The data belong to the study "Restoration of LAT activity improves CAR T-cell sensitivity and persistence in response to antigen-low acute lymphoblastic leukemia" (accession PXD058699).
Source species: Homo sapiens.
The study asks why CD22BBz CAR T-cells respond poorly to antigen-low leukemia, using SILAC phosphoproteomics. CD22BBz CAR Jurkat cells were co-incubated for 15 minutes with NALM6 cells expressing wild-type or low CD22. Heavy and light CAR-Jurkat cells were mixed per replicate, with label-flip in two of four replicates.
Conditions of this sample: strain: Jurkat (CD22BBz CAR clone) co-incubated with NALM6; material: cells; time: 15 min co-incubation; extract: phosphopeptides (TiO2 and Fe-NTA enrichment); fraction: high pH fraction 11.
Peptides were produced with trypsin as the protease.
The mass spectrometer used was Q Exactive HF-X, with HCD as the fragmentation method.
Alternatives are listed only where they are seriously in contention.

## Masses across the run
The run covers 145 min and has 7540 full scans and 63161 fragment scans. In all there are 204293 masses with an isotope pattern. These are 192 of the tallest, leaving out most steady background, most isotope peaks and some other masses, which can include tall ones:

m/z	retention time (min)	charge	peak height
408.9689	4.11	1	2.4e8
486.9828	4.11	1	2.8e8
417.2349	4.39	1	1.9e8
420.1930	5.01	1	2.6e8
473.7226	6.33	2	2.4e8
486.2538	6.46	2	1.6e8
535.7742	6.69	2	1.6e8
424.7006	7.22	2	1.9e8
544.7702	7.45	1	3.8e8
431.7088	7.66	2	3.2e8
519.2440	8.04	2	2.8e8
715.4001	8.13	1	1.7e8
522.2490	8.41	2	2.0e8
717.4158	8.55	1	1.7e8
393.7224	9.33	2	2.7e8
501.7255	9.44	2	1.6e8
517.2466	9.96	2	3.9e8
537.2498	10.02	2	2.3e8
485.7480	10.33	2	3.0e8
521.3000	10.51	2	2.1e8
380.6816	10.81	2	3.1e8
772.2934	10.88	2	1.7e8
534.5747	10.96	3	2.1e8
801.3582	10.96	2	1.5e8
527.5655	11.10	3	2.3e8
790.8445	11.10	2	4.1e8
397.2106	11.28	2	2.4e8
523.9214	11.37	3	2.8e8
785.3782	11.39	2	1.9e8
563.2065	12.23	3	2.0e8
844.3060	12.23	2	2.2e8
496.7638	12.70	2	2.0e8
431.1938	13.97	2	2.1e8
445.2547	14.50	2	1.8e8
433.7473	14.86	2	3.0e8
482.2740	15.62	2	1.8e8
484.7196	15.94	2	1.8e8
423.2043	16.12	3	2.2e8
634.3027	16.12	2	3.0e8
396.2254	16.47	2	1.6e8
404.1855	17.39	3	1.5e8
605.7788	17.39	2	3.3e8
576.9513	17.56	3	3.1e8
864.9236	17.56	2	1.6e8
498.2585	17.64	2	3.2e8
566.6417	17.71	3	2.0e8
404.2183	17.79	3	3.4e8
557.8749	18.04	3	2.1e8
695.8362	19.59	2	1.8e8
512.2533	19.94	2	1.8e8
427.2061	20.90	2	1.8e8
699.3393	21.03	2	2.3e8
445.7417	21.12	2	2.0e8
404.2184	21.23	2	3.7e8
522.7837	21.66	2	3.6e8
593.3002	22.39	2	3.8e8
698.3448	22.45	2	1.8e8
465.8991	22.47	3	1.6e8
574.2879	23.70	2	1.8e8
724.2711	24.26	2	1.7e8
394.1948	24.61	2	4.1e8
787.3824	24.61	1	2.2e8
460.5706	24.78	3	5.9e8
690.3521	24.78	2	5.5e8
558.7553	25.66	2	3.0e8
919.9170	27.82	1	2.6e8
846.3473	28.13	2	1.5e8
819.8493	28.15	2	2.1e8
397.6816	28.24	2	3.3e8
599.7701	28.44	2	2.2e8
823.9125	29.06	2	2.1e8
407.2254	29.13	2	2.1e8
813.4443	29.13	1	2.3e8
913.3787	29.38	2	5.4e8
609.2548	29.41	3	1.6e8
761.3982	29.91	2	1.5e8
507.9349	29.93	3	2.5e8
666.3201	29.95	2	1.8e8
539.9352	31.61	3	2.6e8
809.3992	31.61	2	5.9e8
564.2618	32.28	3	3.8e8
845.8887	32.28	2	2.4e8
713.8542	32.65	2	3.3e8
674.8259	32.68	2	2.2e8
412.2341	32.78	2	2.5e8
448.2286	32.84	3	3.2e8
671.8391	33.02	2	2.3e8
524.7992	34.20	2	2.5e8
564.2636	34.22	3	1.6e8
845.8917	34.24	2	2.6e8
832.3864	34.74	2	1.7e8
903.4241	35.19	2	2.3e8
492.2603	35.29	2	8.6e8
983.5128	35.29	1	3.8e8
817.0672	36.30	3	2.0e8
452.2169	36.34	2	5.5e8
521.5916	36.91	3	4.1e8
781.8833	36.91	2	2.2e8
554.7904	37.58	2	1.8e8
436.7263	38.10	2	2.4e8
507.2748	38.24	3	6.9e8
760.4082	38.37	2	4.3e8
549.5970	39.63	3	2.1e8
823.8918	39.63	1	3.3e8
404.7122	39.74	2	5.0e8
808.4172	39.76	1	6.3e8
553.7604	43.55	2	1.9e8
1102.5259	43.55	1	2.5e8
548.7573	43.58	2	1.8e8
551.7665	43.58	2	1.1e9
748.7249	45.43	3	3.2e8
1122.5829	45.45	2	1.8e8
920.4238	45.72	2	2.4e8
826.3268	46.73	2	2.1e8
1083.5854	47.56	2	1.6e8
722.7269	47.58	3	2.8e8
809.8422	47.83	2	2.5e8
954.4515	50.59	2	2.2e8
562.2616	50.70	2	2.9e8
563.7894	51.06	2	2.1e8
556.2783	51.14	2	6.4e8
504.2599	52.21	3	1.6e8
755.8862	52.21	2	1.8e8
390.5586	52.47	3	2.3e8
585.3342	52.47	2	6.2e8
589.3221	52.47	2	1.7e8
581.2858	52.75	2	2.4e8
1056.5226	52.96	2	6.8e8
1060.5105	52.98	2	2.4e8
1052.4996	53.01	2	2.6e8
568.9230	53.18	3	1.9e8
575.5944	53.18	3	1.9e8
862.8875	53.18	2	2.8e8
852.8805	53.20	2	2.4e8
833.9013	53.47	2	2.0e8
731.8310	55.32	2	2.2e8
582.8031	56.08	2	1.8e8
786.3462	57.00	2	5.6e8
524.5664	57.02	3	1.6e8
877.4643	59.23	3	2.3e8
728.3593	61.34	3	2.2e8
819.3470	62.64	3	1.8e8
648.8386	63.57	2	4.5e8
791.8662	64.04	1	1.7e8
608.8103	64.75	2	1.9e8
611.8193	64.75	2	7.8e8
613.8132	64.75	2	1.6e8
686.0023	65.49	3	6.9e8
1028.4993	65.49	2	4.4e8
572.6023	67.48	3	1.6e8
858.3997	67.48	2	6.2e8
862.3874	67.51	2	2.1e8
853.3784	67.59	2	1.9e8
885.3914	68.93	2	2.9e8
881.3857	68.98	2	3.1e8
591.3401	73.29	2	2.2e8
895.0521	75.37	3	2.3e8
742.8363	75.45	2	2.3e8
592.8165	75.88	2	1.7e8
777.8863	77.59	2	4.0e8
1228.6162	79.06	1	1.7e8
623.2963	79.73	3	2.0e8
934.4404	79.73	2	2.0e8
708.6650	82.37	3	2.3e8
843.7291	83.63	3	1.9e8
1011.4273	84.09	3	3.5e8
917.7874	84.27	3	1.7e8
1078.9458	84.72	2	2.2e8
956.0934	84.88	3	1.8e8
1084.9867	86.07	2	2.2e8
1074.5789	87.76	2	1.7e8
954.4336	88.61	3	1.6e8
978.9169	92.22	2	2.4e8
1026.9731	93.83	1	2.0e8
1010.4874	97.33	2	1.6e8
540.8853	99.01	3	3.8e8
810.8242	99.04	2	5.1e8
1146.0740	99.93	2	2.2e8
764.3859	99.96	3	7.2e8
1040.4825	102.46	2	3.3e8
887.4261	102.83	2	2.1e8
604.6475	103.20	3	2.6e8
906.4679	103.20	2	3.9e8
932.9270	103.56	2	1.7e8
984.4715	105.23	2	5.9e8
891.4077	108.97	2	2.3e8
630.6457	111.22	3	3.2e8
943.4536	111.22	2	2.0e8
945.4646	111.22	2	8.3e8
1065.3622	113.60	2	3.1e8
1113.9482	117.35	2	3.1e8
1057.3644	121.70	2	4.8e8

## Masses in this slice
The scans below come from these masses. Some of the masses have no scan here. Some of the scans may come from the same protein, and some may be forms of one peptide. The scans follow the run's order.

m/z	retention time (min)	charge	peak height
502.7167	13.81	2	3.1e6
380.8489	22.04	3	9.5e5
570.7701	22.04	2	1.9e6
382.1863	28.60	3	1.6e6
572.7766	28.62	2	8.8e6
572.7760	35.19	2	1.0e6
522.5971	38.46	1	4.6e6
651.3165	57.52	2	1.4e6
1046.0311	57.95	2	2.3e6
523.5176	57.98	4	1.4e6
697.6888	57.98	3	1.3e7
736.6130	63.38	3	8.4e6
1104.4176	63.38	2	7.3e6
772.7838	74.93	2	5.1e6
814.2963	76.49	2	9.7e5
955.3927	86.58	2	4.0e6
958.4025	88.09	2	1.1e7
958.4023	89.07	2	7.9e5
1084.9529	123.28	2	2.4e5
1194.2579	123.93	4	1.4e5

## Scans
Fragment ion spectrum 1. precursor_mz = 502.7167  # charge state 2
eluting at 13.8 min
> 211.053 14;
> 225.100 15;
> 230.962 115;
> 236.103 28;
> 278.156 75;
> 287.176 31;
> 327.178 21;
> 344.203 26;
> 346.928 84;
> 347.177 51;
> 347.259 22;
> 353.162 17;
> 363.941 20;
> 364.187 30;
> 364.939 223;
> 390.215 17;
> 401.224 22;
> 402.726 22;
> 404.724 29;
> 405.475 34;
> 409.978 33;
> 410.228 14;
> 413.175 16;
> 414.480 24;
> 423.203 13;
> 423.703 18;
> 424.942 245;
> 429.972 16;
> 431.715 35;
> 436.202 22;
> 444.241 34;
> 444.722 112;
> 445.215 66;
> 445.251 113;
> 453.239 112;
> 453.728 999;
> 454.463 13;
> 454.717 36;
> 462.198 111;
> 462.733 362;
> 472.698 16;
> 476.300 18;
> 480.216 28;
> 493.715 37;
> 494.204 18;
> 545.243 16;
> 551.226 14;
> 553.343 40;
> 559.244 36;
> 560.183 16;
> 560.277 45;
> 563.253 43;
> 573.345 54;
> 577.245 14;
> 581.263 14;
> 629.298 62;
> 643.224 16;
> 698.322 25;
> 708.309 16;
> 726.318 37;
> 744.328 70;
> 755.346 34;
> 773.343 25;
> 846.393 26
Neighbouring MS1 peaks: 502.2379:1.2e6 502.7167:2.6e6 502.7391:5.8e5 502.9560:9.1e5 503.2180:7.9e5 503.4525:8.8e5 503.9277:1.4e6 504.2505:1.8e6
Fragment matches:
453.73,parent-H3PO4++
445.25,y3
278.16,b2
744.33,y6-H3PO4
629.30,y5-H3PO4
347.18,b3-H3PO4
560.28,y4
563.25,b5-H3PO4
726.32,b6-H3PO4
493.72,parent-H2O++
344.20,y2
327.18,y2-NH3
494.20,parent-NH3++
560.18,b4
643.22,b5-H2O
Potential peptides:
* R[+6.0201]DS[+79.9663]DTYR[+6.0201] (prob. 0.99)

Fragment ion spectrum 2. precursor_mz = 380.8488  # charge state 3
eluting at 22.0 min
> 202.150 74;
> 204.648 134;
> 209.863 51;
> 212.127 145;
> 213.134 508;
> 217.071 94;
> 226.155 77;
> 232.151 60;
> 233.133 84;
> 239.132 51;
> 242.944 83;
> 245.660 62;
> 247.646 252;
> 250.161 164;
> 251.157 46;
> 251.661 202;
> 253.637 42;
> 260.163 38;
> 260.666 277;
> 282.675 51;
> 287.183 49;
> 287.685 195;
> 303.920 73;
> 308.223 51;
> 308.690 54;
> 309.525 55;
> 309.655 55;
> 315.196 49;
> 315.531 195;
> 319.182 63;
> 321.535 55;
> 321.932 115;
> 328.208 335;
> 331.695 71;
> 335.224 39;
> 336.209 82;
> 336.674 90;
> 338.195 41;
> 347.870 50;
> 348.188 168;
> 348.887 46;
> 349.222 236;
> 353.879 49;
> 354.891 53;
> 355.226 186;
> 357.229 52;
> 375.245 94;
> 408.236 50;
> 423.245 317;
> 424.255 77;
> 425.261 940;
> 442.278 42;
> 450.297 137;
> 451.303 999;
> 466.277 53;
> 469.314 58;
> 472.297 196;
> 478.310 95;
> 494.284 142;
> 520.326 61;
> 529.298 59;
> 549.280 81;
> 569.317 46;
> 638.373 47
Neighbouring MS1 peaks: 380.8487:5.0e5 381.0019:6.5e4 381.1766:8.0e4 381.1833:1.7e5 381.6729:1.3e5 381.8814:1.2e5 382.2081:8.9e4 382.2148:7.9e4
Fragment matches:
451.30,b4-H3PO4
425.26,y3
213.13,y3++
328.21,y2
247.65,y4-H3PO4++
348.19,parent-H3PO4+++
250.16,b2
494.28,y4-H3PO4
233.13,b2-NH3
549.28,b4
226.16,b4-H3PO4++
319.18,b3-H3PO4
232.15,b2-H2O
309.66,b5-H3PO4++
408.24,y3-NH3
Potential peptides:
* SR[+6.0201]S[+79.9663]K[+4.0251]S[+79.9663]PFR[+6.0201] (prob. 0.95)

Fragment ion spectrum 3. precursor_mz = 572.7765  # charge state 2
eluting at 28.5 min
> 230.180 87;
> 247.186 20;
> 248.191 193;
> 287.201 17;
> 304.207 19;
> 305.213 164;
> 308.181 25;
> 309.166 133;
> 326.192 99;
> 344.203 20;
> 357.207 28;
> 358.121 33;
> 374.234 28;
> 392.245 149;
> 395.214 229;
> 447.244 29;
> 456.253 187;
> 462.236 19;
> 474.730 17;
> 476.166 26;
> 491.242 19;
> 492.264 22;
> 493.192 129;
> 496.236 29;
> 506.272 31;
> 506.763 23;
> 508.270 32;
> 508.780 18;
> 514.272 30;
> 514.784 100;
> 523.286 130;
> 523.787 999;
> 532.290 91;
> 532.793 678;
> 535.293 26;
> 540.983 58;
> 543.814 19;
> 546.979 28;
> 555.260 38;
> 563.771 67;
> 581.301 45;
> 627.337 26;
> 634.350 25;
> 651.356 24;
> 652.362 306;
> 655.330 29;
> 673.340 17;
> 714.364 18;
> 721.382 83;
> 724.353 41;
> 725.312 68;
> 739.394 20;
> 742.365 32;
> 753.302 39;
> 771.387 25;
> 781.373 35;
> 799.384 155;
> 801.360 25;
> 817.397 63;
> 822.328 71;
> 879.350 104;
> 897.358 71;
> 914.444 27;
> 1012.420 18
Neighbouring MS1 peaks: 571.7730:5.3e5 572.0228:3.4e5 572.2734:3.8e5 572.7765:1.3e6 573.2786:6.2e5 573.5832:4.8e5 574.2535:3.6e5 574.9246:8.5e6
Fragment matches:
523.79,parent-H3PO4++
652.36,y6
395.21,b3-H3PO4
248.19,y2
305.21,y3
799.38,b7-H3PO4
392.25,y4
309.17,b2-NH3
493.19,b3
879.35,b7-H2O
326.19,b2
230.18,y2-H2O
721.38,y7-H3PO4
897.36,b7
822.33,b6-H2O
725.31,a5
563.77,parent-H2O++
753.30,b5
742.37,b6-H3PO4
655.33,b5-H3PO4
374.23,y4-H2O
476.17,b3-NH3
308.18,b2-H2O
634.35,y6-H2O
492.26,b4-H3PO4
491.24,y8++
287.20,y3-H2O
Potential peptides:
* YR[+6.0201]S[+79.9663]PYSGPK[+4.0251] (prob. 0.99)

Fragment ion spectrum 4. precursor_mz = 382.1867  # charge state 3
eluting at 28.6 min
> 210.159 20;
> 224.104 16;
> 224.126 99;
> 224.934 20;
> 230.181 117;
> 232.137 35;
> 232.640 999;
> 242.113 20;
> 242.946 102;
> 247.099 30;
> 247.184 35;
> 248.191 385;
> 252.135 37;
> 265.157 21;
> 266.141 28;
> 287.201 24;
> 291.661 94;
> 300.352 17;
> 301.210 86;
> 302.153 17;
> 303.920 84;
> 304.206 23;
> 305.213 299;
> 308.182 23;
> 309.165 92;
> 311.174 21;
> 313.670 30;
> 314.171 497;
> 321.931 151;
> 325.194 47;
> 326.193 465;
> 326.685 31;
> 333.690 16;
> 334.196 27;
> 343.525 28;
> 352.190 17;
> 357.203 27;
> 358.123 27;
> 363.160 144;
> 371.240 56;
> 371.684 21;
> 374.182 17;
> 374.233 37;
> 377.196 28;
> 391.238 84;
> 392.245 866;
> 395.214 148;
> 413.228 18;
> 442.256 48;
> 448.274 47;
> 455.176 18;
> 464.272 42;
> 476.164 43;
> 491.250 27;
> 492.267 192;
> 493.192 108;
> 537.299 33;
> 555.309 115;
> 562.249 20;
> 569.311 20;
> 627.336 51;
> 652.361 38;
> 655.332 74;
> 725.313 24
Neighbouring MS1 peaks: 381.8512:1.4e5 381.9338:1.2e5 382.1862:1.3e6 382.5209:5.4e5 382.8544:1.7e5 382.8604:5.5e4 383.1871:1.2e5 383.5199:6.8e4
The same neutral mass as scan 3, at another charge and at about the same time. Shared peaks include scan 3's b2, b3, y2, y3, y4 and y6.
Fragment matches:
392.25,y4
326.19,b2
248.19,y2
305.21,y3
492.27,b4-H3PO4
395.21,b3-H3PO4
230.18,y2-H2O
555.31,y5
493.19,b3
309.17,b2-NH3
655.33,b5-H3PO4
442.26,y8-H3PO4++
476.16,b3-NH3
652.36,y6
374.23,y4-H2O
537.30,y5-H2O
326.69,y6++
247.10,b3++
287.20,y3-H2O
308.18,b2-H2O
371.68,b6-H3PO4++
242.11,internal SGP
224.10,internal SGP-H2O
Potential peptides:
* YR[+6.0201]S[+79.9663]PYSGPK[+4.0251] (prob. 0.99)

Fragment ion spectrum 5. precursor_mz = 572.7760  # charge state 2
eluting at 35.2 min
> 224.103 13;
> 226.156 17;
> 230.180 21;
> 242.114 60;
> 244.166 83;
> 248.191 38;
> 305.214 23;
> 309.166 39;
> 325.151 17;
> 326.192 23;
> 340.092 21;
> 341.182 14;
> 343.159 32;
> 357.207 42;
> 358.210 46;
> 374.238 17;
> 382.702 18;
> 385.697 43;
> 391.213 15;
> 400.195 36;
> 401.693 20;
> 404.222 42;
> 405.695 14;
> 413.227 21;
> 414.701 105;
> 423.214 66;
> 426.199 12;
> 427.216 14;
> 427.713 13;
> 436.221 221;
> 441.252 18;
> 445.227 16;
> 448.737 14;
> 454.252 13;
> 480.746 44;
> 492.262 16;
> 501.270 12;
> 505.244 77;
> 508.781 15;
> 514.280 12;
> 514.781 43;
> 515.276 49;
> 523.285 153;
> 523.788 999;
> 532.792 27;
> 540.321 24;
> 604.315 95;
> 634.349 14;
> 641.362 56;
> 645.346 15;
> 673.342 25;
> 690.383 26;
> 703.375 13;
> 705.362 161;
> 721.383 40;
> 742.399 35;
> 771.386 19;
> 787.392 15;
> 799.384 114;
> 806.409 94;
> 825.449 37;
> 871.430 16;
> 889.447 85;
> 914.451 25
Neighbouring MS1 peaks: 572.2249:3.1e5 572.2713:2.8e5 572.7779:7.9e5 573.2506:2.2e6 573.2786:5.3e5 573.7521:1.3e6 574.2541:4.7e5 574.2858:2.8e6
Same neutral mass as scan 4, at another charge, but 7 min later. A modification may sit on another residue here, which would move the fragments between the two sites. Shared peaks include that scan's b2, y2 and y3.
Fragment matches:
523.79,parent-H3PO4++
799.38,b7-H3PO4
721.38,y7-H3PO4
309.17,b2-NH3
248.19,y2
400.20,b7-H3PO4++
673.34,b5
326.19,b2
305.21,y3
230.18,y2-H2O
413.23,b3
374.24,y4-H3PO4
492.26,b4-H2O
645.35,a5
634.35,y6-H3PO4
Potential peptides:
* YR[+6.0201]SPYS[+79.9663]GPK[+4.0251] (prob. 0.70)

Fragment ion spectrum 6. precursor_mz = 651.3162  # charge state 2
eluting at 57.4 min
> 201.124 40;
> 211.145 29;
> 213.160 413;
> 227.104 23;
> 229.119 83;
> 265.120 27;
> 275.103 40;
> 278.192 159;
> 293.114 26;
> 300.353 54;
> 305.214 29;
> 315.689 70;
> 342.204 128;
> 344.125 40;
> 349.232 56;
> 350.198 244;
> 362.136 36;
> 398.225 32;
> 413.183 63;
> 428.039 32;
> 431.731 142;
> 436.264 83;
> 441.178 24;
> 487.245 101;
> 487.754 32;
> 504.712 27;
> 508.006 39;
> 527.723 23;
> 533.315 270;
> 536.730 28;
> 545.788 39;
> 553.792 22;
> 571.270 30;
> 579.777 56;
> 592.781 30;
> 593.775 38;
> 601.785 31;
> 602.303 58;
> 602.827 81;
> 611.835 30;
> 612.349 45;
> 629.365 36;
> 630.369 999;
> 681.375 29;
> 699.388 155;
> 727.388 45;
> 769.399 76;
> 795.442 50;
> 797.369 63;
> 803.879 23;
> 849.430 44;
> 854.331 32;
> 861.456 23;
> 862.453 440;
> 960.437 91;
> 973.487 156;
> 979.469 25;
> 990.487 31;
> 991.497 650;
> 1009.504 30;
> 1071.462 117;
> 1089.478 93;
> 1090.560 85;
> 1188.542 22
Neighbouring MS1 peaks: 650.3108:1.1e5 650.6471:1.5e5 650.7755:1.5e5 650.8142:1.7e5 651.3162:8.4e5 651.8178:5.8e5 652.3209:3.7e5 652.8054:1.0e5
Fragment matches:
630.37,y6
991.50,y9-H3PO4
862.45,y8-H3PO4
213.16,b2
533.32,y5
350.20,y7-H3PO4++
278.19,y2
699.39,y7-H3PO4
431.73,y8-H3PO4++
342.20,b3
1071.46,y9-H2O
1089.48,y9
960.44,y8
1090.56,y10-H3PO4
436.26,y4
229.12,internal VE
315.69,y6++
797.37,y7
349.23,y3
275.10,internal EY-H2O
201.12,internal VE-CO
545.79,y10-H3PO4++
536.73,y9-NH3++
265.12,internal EY-CO
293.11,internal EY
1188.54,y10
Potential peptides:
* IVEYS[+79.9663]PPSAPR[+6.0201] (prob. 0.99)

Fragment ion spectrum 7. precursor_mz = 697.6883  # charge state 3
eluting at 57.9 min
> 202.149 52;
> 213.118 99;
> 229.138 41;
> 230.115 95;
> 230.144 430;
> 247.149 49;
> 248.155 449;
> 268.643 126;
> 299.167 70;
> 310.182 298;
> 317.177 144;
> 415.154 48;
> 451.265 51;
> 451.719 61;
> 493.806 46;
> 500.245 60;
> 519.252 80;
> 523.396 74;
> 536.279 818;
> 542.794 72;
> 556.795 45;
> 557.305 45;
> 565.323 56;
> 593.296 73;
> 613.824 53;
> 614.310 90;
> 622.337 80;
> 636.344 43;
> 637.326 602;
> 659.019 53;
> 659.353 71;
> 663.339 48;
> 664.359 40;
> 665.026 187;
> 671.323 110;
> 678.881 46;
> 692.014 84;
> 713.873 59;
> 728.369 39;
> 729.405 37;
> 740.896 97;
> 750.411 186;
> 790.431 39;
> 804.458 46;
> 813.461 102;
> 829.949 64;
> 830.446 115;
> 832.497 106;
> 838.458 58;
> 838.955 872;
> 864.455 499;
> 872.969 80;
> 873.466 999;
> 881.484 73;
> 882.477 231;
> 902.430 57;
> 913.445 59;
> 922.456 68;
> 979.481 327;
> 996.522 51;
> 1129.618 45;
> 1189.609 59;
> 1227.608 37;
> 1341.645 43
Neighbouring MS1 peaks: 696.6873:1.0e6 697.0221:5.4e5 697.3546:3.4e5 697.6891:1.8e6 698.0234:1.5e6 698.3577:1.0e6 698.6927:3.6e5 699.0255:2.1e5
Fragment matches:
873.47,y15-H3PO4++
838.96,y14++
536.28,y4
637.33,y5
864.46,y7
248.16,b2
230.14,b2-H2O
979.48,y8
310.18,y2
665.03,parent-H3PO4+++
750.41,y6
317.18,b3-H3PO4
268.64,y4++
830.45,y14-NH3++
671.32,b11++
740.90,y12++
614.31,b10++
692.01,parent-NH3+++
622.34,b11-H3PO4++
519.25,y4-NH3
922.46,y15++
829.95,y14-H2O++
451.72,b7++
1189.61,y10
913.45,y15-H2O++
565.32,b10-H3PO4++
451.27,b8-H3PO4++
415.15,b3
678.88,b12-H3PO4++
804.46,b7-H3PO4
1129.62,b10-H3PO4
556.80,b9++
1341.65,b11
790.43,y13++
729.41,b13-H3PO4++
1227.61,b10
Potential peptides:
* DK[+4.0251]S[+79.9663]PVR[+6.0201]EPIDNLTPEER[+6.0201] (prob. 0.99)

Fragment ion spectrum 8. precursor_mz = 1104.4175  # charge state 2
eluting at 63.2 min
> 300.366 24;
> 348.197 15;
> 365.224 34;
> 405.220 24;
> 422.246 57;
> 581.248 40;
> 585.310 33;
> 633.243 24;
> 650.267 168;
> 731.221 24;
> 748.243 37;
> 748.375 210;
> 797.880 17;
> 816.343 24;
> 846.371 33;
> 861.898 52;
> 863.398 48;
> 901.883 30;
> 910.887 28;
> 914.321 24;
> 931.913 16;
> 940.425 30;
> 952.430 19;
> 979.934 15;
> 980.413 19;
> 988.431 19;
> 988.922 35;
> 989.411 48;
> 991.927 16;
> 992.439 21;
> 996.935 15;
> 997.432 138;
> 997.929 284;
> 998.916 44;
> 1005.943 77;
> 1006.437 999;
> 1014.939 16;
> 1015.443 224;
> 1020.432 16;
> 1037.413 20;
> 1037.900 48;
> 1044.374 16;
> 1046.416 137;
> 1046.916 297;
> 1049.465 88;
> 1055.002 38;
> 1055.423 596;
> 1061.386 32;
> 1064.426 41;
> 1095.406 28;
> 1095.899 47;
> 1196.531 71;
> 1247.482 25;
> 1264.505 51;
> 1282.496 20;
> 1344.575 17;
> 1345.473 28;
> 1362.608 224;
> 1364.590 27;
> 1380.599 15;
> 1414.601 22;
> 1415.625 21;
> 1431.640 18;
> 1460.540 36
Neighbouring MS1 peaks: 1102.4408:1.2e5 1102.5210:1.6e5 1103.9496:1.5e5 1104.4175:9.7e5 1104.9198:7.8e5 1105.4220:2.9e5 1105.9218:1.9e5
Fragment matches:
1055.42,parent-H3PO4++
1362.61,y12-H3PO4
748.38,y6
650.27,b5-H3PO4
1049.47,y9
1196.53,y10
422.25,y4
863.40,y7
1095.90,parent-NH3++
581.25,b4
748.24,b5
365.22,y3
585.31,y5
846.37,y7-NH3
1061.39,b8-H3PO4
910.89,y15-H3PO4++
1095.41,parent-H2O++
405.22,y4-NH3
731.22,b5-NH3
914.32,b7-H3PO4
992.44,y8
348.20,y3-NH3
Potential peptides:
* C[+57.0215]EER[+6.0201]S[+79.9663]PS[+79.9663]FGEDYYGPSR[+6.0201] (prob. 0.99)

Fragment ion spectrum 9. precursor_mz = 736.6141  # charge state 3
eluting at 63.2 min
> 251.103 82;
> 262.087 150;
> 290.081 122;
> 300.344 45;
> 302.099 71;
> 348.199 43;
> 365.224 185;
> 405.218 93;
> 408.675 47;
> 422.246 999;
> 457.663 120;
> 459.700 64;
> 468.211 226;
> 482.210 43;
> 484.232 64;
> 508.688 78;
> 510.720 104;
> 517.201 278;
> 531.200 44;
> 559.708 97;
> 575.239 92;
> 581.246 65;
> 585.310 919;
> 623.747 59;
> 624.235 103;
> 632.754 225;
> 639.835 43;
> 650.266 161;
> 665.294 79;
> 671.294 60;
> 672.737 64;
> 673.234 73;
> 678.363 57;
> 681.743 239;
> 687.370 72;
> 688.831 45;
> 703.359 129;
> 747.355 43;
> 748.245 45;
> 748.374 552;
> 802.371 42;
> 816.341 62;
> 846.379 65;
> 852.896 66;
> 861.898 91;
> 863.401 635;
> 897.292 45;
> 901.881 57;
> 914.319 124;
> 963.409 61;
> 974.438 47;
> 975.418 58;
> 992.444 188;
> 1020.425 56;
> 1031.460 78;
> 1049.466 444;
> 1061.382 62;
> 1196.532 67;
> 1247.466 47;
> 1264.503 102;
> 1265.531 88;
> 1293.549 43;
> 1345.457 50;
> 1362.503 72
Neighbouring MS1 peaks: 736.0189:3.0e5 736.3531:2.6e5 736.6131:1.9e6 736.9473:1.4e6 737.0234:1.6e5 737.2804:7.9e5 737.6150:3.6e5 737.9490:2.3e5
The same neutral mass as scan 8, in a different charge state and at about the same time. Recurring here: that scan's y3, y4, y5, y6, y7, y8, y9 and y10.
Fragment matches:
422.25,y4
585.31,y5
863.40,y7
748.37,y6
1049.47,y9
681.74,b11-H3PO4++
992.44,y8
365.22,y3
650.27,b5-H3PO4
262.09,a2
914.32,b7-H3PO4
290.08,b2
457.66,b7-H3PO4++
624.24,b10-H3PO4++
559.71,b9-H3PO4++
405.22,y4-NH3
1031.46,y9-H2O
302.10,internal GED
1196.53,y10
581.25,b4
846.38,y7-NH3
1061.38,b8-H3PO4
975.42,y8-NH3
974.44,y8-H2O
748.25,b5
531.20,b8-H3PO4++
348.20,y3-NH3
Potential peptides:
* C[+57.0215]EER[+6.0201]S[+79.9663]PS[+79.9663]FGEDYYGPSR[+6.0201] (prob. 0.99)

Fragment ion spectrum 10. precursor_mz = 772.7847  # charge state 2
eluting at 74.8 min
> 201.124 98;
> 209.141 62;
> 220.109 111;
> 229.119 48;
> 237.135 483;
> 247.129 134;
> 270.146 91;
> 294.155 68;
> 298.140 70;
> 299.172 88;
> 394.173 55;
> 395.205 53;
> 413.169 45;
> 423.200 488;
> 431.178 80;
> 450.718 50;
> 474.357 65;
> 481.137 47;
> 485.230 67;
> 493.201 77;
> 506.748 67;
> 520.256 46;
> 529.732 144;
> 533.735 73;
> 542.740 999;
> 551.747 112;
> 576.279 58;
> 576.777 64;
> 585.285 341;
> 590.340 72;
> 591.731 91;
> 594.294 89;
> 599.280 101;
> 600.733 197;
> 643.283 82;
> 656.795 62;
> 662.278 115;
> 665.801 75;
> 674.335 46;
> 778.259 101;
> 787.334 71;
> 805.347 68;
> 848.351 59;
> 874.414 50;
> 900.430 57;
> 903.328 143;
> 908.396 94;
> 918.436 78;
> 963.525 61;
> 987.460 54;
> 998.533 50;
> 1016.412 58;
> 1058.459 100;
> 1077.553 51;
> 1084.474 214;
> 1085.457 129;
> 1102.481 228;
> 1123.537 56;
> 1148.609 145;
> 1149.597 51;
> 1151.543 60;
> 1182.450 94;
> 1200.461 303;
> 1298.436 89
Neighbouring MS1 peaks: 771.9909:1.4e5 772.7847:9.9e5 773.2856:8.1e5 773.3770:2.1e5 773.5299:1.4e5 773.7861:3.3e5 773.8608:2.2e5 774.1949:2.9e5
Fragment matches:
423.20,b4
237.14,b2
1200.46,b11-H3PO4
600.73,b11-H3PO4++
903.33,b8
247.13,y2
1298.44,b11
431.18,y4-H3PO4
918.44,b9-H3PO4
294.16,b3
805.35,b8-H3PO4
209.14,a2
1016.41,b9
395.21,a4
229.12,y2-H2O
481.14,internal PTS[+79.9663]D
520.26,b5
Potential peptides:
* VHGEPTS[+79.9663]DLS[+79.9663]DID (prob. 0.50)
* VHGEPT[+79.9663]SDLS[+79.9663]DID (prob. 0.45)
The fragments leave the site open.

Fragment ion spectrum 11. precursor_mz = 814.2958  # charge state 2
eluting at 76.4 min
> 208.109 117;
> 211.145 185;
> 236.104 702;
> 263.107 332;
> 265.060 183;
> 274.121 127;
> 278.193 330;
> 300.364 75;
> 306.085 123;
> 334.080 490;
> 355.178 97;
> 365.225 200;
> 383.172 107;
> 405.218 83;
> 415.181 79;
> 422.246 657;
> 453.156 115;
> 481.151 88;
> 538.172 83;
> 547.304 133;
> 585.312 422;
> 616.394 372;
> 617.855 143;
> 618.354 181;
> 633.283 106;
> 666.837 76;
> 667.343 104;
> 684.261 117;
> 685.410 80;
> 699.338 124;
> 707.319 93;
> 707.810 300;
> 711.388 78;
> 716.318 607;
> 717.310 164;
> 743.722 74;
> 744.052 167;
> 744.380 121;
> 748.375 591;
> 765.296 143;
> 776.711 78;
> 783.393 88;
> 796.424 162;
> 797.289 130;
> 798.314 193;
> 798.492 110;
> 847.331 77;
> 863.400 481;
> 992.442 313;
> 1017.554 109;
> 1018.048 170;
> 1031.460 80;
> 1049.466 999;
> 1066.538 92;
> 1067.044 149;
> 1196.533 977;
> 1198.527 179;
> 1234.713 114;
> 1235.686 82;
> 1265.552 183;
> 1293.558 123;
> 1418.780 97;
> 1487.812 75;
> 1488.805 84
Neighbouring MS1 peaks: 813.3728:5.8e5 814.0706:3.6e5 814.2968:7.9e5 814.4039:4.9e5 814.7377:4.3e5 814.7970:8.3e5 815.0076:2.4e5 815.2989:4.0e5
Against scan 8, the neutral mass is about 580.24 Da lighter. Shared peaks include scan 8's y3, y4, y5, y6, y7, y8, y9 and y10.
Fragment matches:
1049.47,y9
1196.53,y10
422.25,y4
748.38,y6
334.08,b3-H3PO4
863.40,y7
585.31,y5
992.44,y8
365.23,y3
265.06,b2
1265.55,y11-H3PO4
633.28,y11-H3PO4++
481.15,b4-H3PO4
405.22,y4-NH3
538.17,b5-H3PO4
1031.46,y9-H2O
Potential peptides:
* S[+79.9663]PS[+79.9663]FGEDYYGPSR[+6.0201] (prob. 0.99)

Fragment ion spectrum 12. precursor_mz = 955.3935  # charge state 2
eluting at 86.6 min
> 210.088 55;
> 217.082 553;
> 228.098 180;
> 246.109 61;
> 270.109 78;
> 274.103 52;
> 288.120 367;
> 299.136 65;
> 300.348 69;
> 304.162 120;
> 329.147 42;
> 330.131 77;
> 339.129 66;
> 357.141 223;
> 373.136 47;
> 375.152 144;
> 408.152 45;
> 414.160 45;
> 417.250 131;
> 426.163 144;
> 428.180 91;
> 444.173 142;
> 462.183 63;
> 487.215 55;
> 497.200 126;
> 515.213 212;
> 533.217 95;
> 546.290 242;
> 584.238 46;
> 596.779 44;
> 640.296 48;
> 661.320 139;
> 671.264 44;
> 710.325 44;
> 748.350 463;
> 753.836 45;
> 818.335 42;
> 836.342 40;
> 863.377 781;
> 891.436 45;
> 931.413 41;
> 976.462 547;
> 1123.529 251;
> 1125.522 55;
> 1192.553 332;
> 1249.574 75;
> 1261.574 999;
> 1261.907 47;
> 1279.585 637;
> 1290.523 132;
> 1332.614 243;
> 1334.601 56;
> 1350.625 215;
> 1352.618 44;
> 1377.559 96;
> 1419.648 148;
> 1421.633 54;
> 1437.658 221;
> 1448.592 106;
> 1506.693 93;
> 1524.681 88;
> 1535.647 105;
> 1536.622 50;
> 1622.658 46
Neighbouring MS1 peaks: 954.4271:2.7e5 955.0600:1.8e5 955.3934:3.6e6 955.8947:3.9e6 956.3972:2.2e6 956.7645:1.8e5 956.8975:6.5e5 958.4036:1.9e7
Fragment matches:
863.38,y7
1279.59,y11-H3PO4
217.08,b2
976.46,y8
748.35,y6
288.12,b3
1192.55,y10-H3PO4
1123.53,y9
546.29,y4
357.14,b4-H2O
1437.66,y13-H3PO4
1350.63,y12-H3PO4
515.21,b6-H2O
228.10,internal ASS-H2O
375.15,b4
444.17,b5-H2O
661.32,y5
1290.52,y10
417.25,y3
304.16,y2
1448.59,y12
1377.56,y11
533.22,b6
1524.68,y14-H3PO4
270.11,b3-H2O
462.18,b5
246.11,internal ASS
274.10,internal DAS
640.30,y11-H3PO4++
1622.66,y14
596.78,y10-H3PO4++
836.34,b9-H3PO4
Potential peptides:
* TDASSASS[+79.9663]FLDSDELER (prob. 0.99)

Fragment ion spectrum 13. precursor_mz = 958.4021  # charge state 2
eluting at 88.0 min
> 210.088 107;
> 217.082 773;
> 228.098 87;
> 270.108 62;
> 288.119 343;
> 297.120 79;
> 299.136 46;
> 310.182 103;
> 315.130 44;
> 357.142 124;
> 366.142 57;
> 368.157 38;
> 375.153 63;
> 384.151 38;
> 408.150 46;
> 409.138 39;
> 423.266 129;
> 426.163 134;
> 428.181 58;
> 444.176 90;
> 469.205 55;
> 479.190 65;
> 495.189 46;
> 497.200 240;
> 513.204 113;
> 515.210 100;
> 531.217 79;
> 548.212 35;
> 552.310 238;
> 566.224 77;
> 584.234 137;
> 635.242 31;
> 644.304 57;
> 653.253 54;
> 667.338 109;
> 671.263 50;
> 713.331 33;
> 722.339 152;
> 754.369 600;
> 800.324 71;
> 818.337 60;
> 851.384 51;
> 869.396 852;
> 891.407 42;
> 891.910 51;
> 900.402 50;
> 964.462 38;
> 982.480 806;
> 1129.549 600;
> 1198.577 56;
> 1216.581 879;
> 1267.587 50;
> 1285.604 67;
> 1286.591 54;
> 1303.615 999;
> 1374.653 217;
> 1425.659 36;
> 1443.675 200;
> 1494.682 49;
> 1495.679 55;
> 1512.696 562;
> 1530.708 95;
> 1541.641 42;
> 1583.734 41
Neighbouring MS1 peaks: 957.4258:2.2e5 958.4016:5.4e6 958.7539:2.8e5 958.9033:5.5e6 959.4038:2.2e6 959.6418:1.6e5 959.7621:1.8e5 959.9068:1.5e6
Against scan 12, the neutral mass is about 6.02 Da heavier. Recurring here: scan 12's b2, b3 and b4. Shifted by that mass: scan 12's y2 to 310.18, y3 to 423.27, y4 to 552.31, y5 to 667.34, y6 to 754.37.
Fragment matches:
1303.62,y11
1216.58,y10
869.40,y7
982.48,y8
217.08,b2
754.37,y6
1129.55,y9
288.12,b3
552.31,y4
1374.65,y12
1443.68,y13-H3PO4
722.34,y13-H3PO4++
423.27,y3
357.14,b4-H2O
667.34,y5
310.18,y2
515.21,b6-H3PO4
1530.71,y14-H3PO4
444.18,b5-H3PO4
1285.60,y11-H2O
375.15,b4
270.11,b3-H2O
1198.58,y10-H2O
1286.59,y11-NH3
851.38,y7-H2O
1541.64,y13
964.46,y8-H2O
Potential peptides:
* TDASS[+79.9663]ASSFLDSDELER[+6.0201] (prob. 0.99)

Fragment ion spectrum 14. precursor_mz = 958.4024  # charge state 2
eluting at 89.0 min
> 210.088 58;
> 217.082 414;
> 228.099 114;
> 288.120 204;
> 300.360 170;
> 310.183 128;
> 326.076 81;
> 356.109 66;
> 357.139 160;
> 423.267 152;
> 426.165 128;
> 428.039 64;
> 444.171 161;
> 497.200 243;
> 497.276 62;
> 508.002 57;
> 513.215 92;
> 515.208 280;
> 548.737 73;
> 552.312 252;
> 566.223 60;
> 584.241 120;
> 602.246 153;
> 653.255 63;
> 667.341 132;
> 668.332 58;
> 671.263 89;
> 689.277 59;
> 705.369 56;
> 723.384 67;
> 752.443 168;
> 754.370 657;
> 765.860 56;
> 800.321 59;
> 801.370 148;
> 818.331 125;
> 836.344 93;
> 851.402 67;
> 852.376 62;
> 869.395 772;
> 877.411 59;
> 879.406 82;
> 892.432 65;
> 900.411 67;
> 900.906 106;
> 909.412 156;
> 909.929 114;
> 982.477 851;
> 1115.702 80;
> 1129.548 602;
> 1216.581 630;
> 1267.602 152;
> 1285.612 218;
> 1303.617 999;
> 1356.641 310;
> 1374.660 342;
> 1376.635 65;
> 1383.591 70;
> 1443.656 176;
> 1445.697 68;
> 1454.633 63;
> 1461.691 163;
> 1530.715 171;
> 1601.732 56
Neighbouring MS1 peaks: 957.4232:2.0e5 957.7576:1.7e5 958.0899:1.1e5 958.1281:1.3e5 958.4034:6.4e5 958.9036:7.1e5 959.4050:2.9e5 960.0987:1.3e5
Same precursor as scan 13. A modification may sit on another residue here, which would move the fragments between the two sites. Shared peaks include scan 13's y5, y6, y7, y8, y9, y10, y11 and y12.
Fragment matches:
1303.62,y11
982.48,y8
869.40,y7
754.37,y6
1216.58,y10
1129.55,y9
217.08,b2
1374.66,y12
1356.64,y12-H2O
515.21,b6-H3PO4
552.31,y4
1285.61,y11-H2O
288.12,b3
1530.72,y14-H3PO4
1461.69,y13
444.17,b5-H3PO4
357.14,b4-H3PO4
909.41,parent-H3PO4++
602.25,b7-H3PO4
423.27,y3
801.37,y15-H3PO4++
667.34,y5
310.18,y2
836.34,b9-H3PO4
326.08,internal AS[+79.9663]S
852.38,y7-NH3
689.28,b8-H3PO4
1601.73,y15-H3PO4
765.86,y14-H3PO4++
Potential peptides:
* TDAS[+79.9663]SASSFLDSDELER[+6.0201] (prob. 0.75)
* TDASS[+79.9663]ASSFLDSDELER[+6.0201] (prob. 0.15)
* TDASSAS[+79.9663]SFLDSDELER[+6.0201] (prob. 0.05)
The fragments leave the site open.

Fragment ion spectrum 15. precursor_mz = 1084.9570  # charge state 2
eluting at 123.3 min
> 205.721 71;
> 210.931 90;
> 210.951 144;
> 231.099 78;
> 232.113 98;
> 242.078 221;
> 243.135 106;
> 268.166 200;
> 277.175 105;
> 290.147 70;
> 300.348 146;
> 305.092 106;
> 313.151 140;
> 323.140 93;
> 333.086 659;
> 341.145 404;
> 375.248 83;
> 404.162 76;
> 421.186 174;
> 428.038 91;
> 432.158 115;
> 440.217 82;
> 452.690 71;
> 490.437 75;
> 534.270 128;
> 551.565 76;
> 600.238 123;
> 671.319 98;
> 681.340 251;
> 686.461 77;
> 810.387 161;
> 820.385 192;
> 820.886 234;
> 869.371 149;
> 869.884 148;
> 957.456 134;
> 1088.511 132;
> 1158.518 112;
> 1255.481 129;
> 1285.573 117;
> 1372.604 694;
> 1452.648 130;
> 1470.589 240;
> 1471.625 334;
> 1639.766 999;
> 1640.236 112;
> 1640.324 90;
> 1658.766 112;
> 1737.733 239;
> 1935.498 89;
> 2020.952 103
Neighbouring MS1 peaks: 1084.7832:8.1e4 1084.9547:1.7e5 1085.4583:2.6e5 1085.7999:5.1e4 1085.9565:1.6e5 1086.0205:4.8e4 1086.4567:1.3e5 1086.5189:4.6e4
Fragment matches:
1639.77,y14-H3PO4
1372.60,y11-H3PO4
333.09,b3
681.34,y5
1470.59,y11
1737.73,y14
820.89,y14-H3PO4++ M+1
268.17,internal VPA
820.39,y14-H3PO4++
421.19,y3
810.39,y6
869.37,y14++
957.46,y7
1088.51,y8
1255.48,y9
534.27,y4
600.24,b6
1285.57,y10-H3PO4
432.16,b4
305.09,a3
404.16,y3-NH3
290.15,y2
Potential peptides:
* GDC[+57.0215]VPAVSQS[+79.9663]MFEFLMDR (prob. 0.90)

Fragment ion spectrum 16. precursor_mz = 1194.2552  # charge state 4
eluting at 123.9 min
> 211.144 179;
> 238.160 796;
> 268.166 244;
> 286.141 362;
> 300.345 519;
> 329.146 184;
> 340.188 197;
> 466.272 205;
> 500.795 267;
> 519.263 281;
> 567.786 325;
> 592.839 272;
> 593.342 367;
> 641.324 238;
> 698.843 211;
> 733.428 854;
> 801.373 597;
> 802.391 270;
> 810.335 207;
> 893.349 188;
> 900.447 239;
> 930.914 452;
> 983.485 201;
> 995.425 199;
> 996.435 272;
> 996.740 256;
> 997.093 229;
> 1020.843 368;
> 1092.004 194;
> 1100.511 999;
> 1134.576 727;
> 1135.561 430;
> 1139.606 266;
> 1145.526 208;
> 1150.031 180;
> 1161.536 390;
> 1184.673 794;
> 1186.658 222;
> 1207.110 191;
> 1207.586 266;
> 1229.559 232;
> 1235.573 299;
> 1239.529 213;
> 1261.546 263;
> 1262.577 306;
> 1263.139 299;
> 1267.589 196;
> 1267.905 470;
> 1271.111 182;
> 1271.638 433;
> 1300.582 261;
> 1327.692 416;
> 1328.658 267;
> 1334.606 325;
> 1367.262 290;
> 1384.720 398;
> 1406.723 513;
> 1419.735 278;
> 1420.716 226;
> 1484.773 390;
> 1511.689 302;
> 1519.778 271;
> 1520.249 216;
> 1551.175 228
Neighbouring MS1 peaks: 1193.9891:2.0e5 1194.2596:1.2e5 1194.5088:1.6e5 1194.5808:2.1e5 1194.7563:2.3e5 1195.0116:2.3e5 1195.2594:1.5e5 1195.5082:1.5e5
Fragment matches:
1100.51,y18++
238.16,y2
1134.58,y10
801.37,y7
930.91,y15++
286.14,b3
567.79,y10++
1511.69,y13
1235.57,y21++
519.26,y9++
900.45,y8
641.32,y11++
698.84,y12++
466.27,y4
995.43,y16++
340.19,internal PLE
1092.00,y18-NH3++
893.35,b8
1150.03,y19++
Potential peptides:
* IGDEYAEDS[+79.9663]S[+79.9663]DEEDIR[+6.0201]NTVGNVPLEWYDDFPHVGYDLDGR[+6.0201] (prob. 0.45)
* IGDEYAEDSS[+79.9663]DEEDIR[+6.0201]NT[+79.9663]VGNVPLEWYDDFPHVGYDLDGR[+6.0201] (prob. 0.20)
* IGDEYAEDS[+79.9663]SDEEDIR[+6.0201]NT[+79.9663]VGNVPLEWYDDFPHVGYDLDGR[+6.0201] (prob. 0.20)
The fragments leave the site open.

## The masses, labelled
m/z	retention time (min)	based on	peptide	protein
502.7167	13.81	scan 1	R[+6.0201]DS[+79.9663]DTYR[+6.0201]	CLK3
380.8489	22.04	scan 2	SR[+6.0201]S[+79.9663]K[+4.0251]S[+79.9663]PFR[+6.0201]	RBM39
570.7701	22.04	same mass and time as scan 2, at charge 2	SR[+6.0201]S[+79.9663]K[+4.0251]S[+79.9663]PFR[+6.0201]	RBM39
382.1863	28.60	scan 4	YR[+6.0201]S[+79.9663]PYSGPK[+4.0251]	RBM39
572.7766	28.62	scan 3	YR[+6.0201]S[+79.9663]PYSGPK[+4.0251]	RBM39
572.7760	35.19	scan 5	YR[+6.0201]SPYS[+79.9663]GPK[+4.0251] (uncertain)	RBM39, if the peptide is right
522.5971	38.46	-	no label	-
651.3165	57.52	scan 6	IVEYS[+79.9663]PPSAPR[+6.0201]	BRD1 (or a close relative)
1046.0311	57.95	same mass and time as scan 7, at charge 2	DK[+4.0251]S[+79.9663]PVR[+6.0201]EPIDNLTPEER[+6.0201]	RBM39
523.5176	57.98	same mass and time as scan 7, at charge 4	DK[+4.0251]S[+79.9663]PVR[+6.0201]EPIDNLTPEER[+6.0201]	RBM39
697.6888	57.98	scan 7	DK[+4.0251]S[+79.9663]PVR[+6.0201]EPIDNLTPEER[+6.0201]	RBM39
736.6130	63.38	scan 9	C[+57.0215]EER[+6.0201]S[+79.9663]PS[+79.9663]FGEDYYGPSR[+6.0201]	CLK3
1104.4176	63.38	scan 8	C[+57.0215]EER[+6.0201]S[+79.9663]PS[+79.9663]FGEDYYGPSR[+6.0201]	CLK3
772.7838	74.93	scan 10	VHGEPTS[+79.9663]DLS[+79.9663]DID (site uncertain)	BRD1 (or a close relative)
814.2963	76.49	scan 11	S[+79.9663]PS[+79.9663]FGEDYYGPSR[+6.0201]	CLK3
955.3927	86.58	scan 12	TDASSASS[+79.9663]FLDSDELER	RBM39
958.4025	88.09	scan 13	TDASS[+79.9663]ASSFLDSDELER[+6.0201]	RBM39
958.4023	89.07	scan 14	TDAS[+79.9663]SASSFLDSDELER[+6.0201] (site uncertain)	RBM39
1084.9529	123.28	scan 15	GDC[+57.0215]VPAVSQS[+79.9663]MFEFLMDR	BRD1 (or a close relative)
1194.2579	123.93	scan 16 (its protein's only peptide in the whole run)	IGDEYAEDS[+79.9663]S[+79.9663]DEEDIR[+6.0201]NTVGNVPLEWYDDFPHVGYDLDGR[+6.0201] (site uncertain)	BOP1 (rests on one peptide)

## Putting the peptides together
- Scans 1, 8, 9 and 11: 3 peptides of Dual specificity protein kinase CLK3 (CLK3, P49761). These scans cover residues 65-88 of its 490 residues.
- Scans 2, 3, 4, 7, 12, 13 and 14: 4 peptides of RNA-binding protein 39 (RBM39, Q14498). These scans cover residues 95-103, 125-132, 134-150 and 330-346 of its 530 residues. Scan 5 may belong here too.
- Scans 6, 10 and 15: 3 peptides of Isoform 2 of Bromodomain-containing protein 1 (BRD1, O95696-2). These scans cover residues 124-134, 175-192 and 1177-1189 of its 1189 residues. Each could also come from a close relative.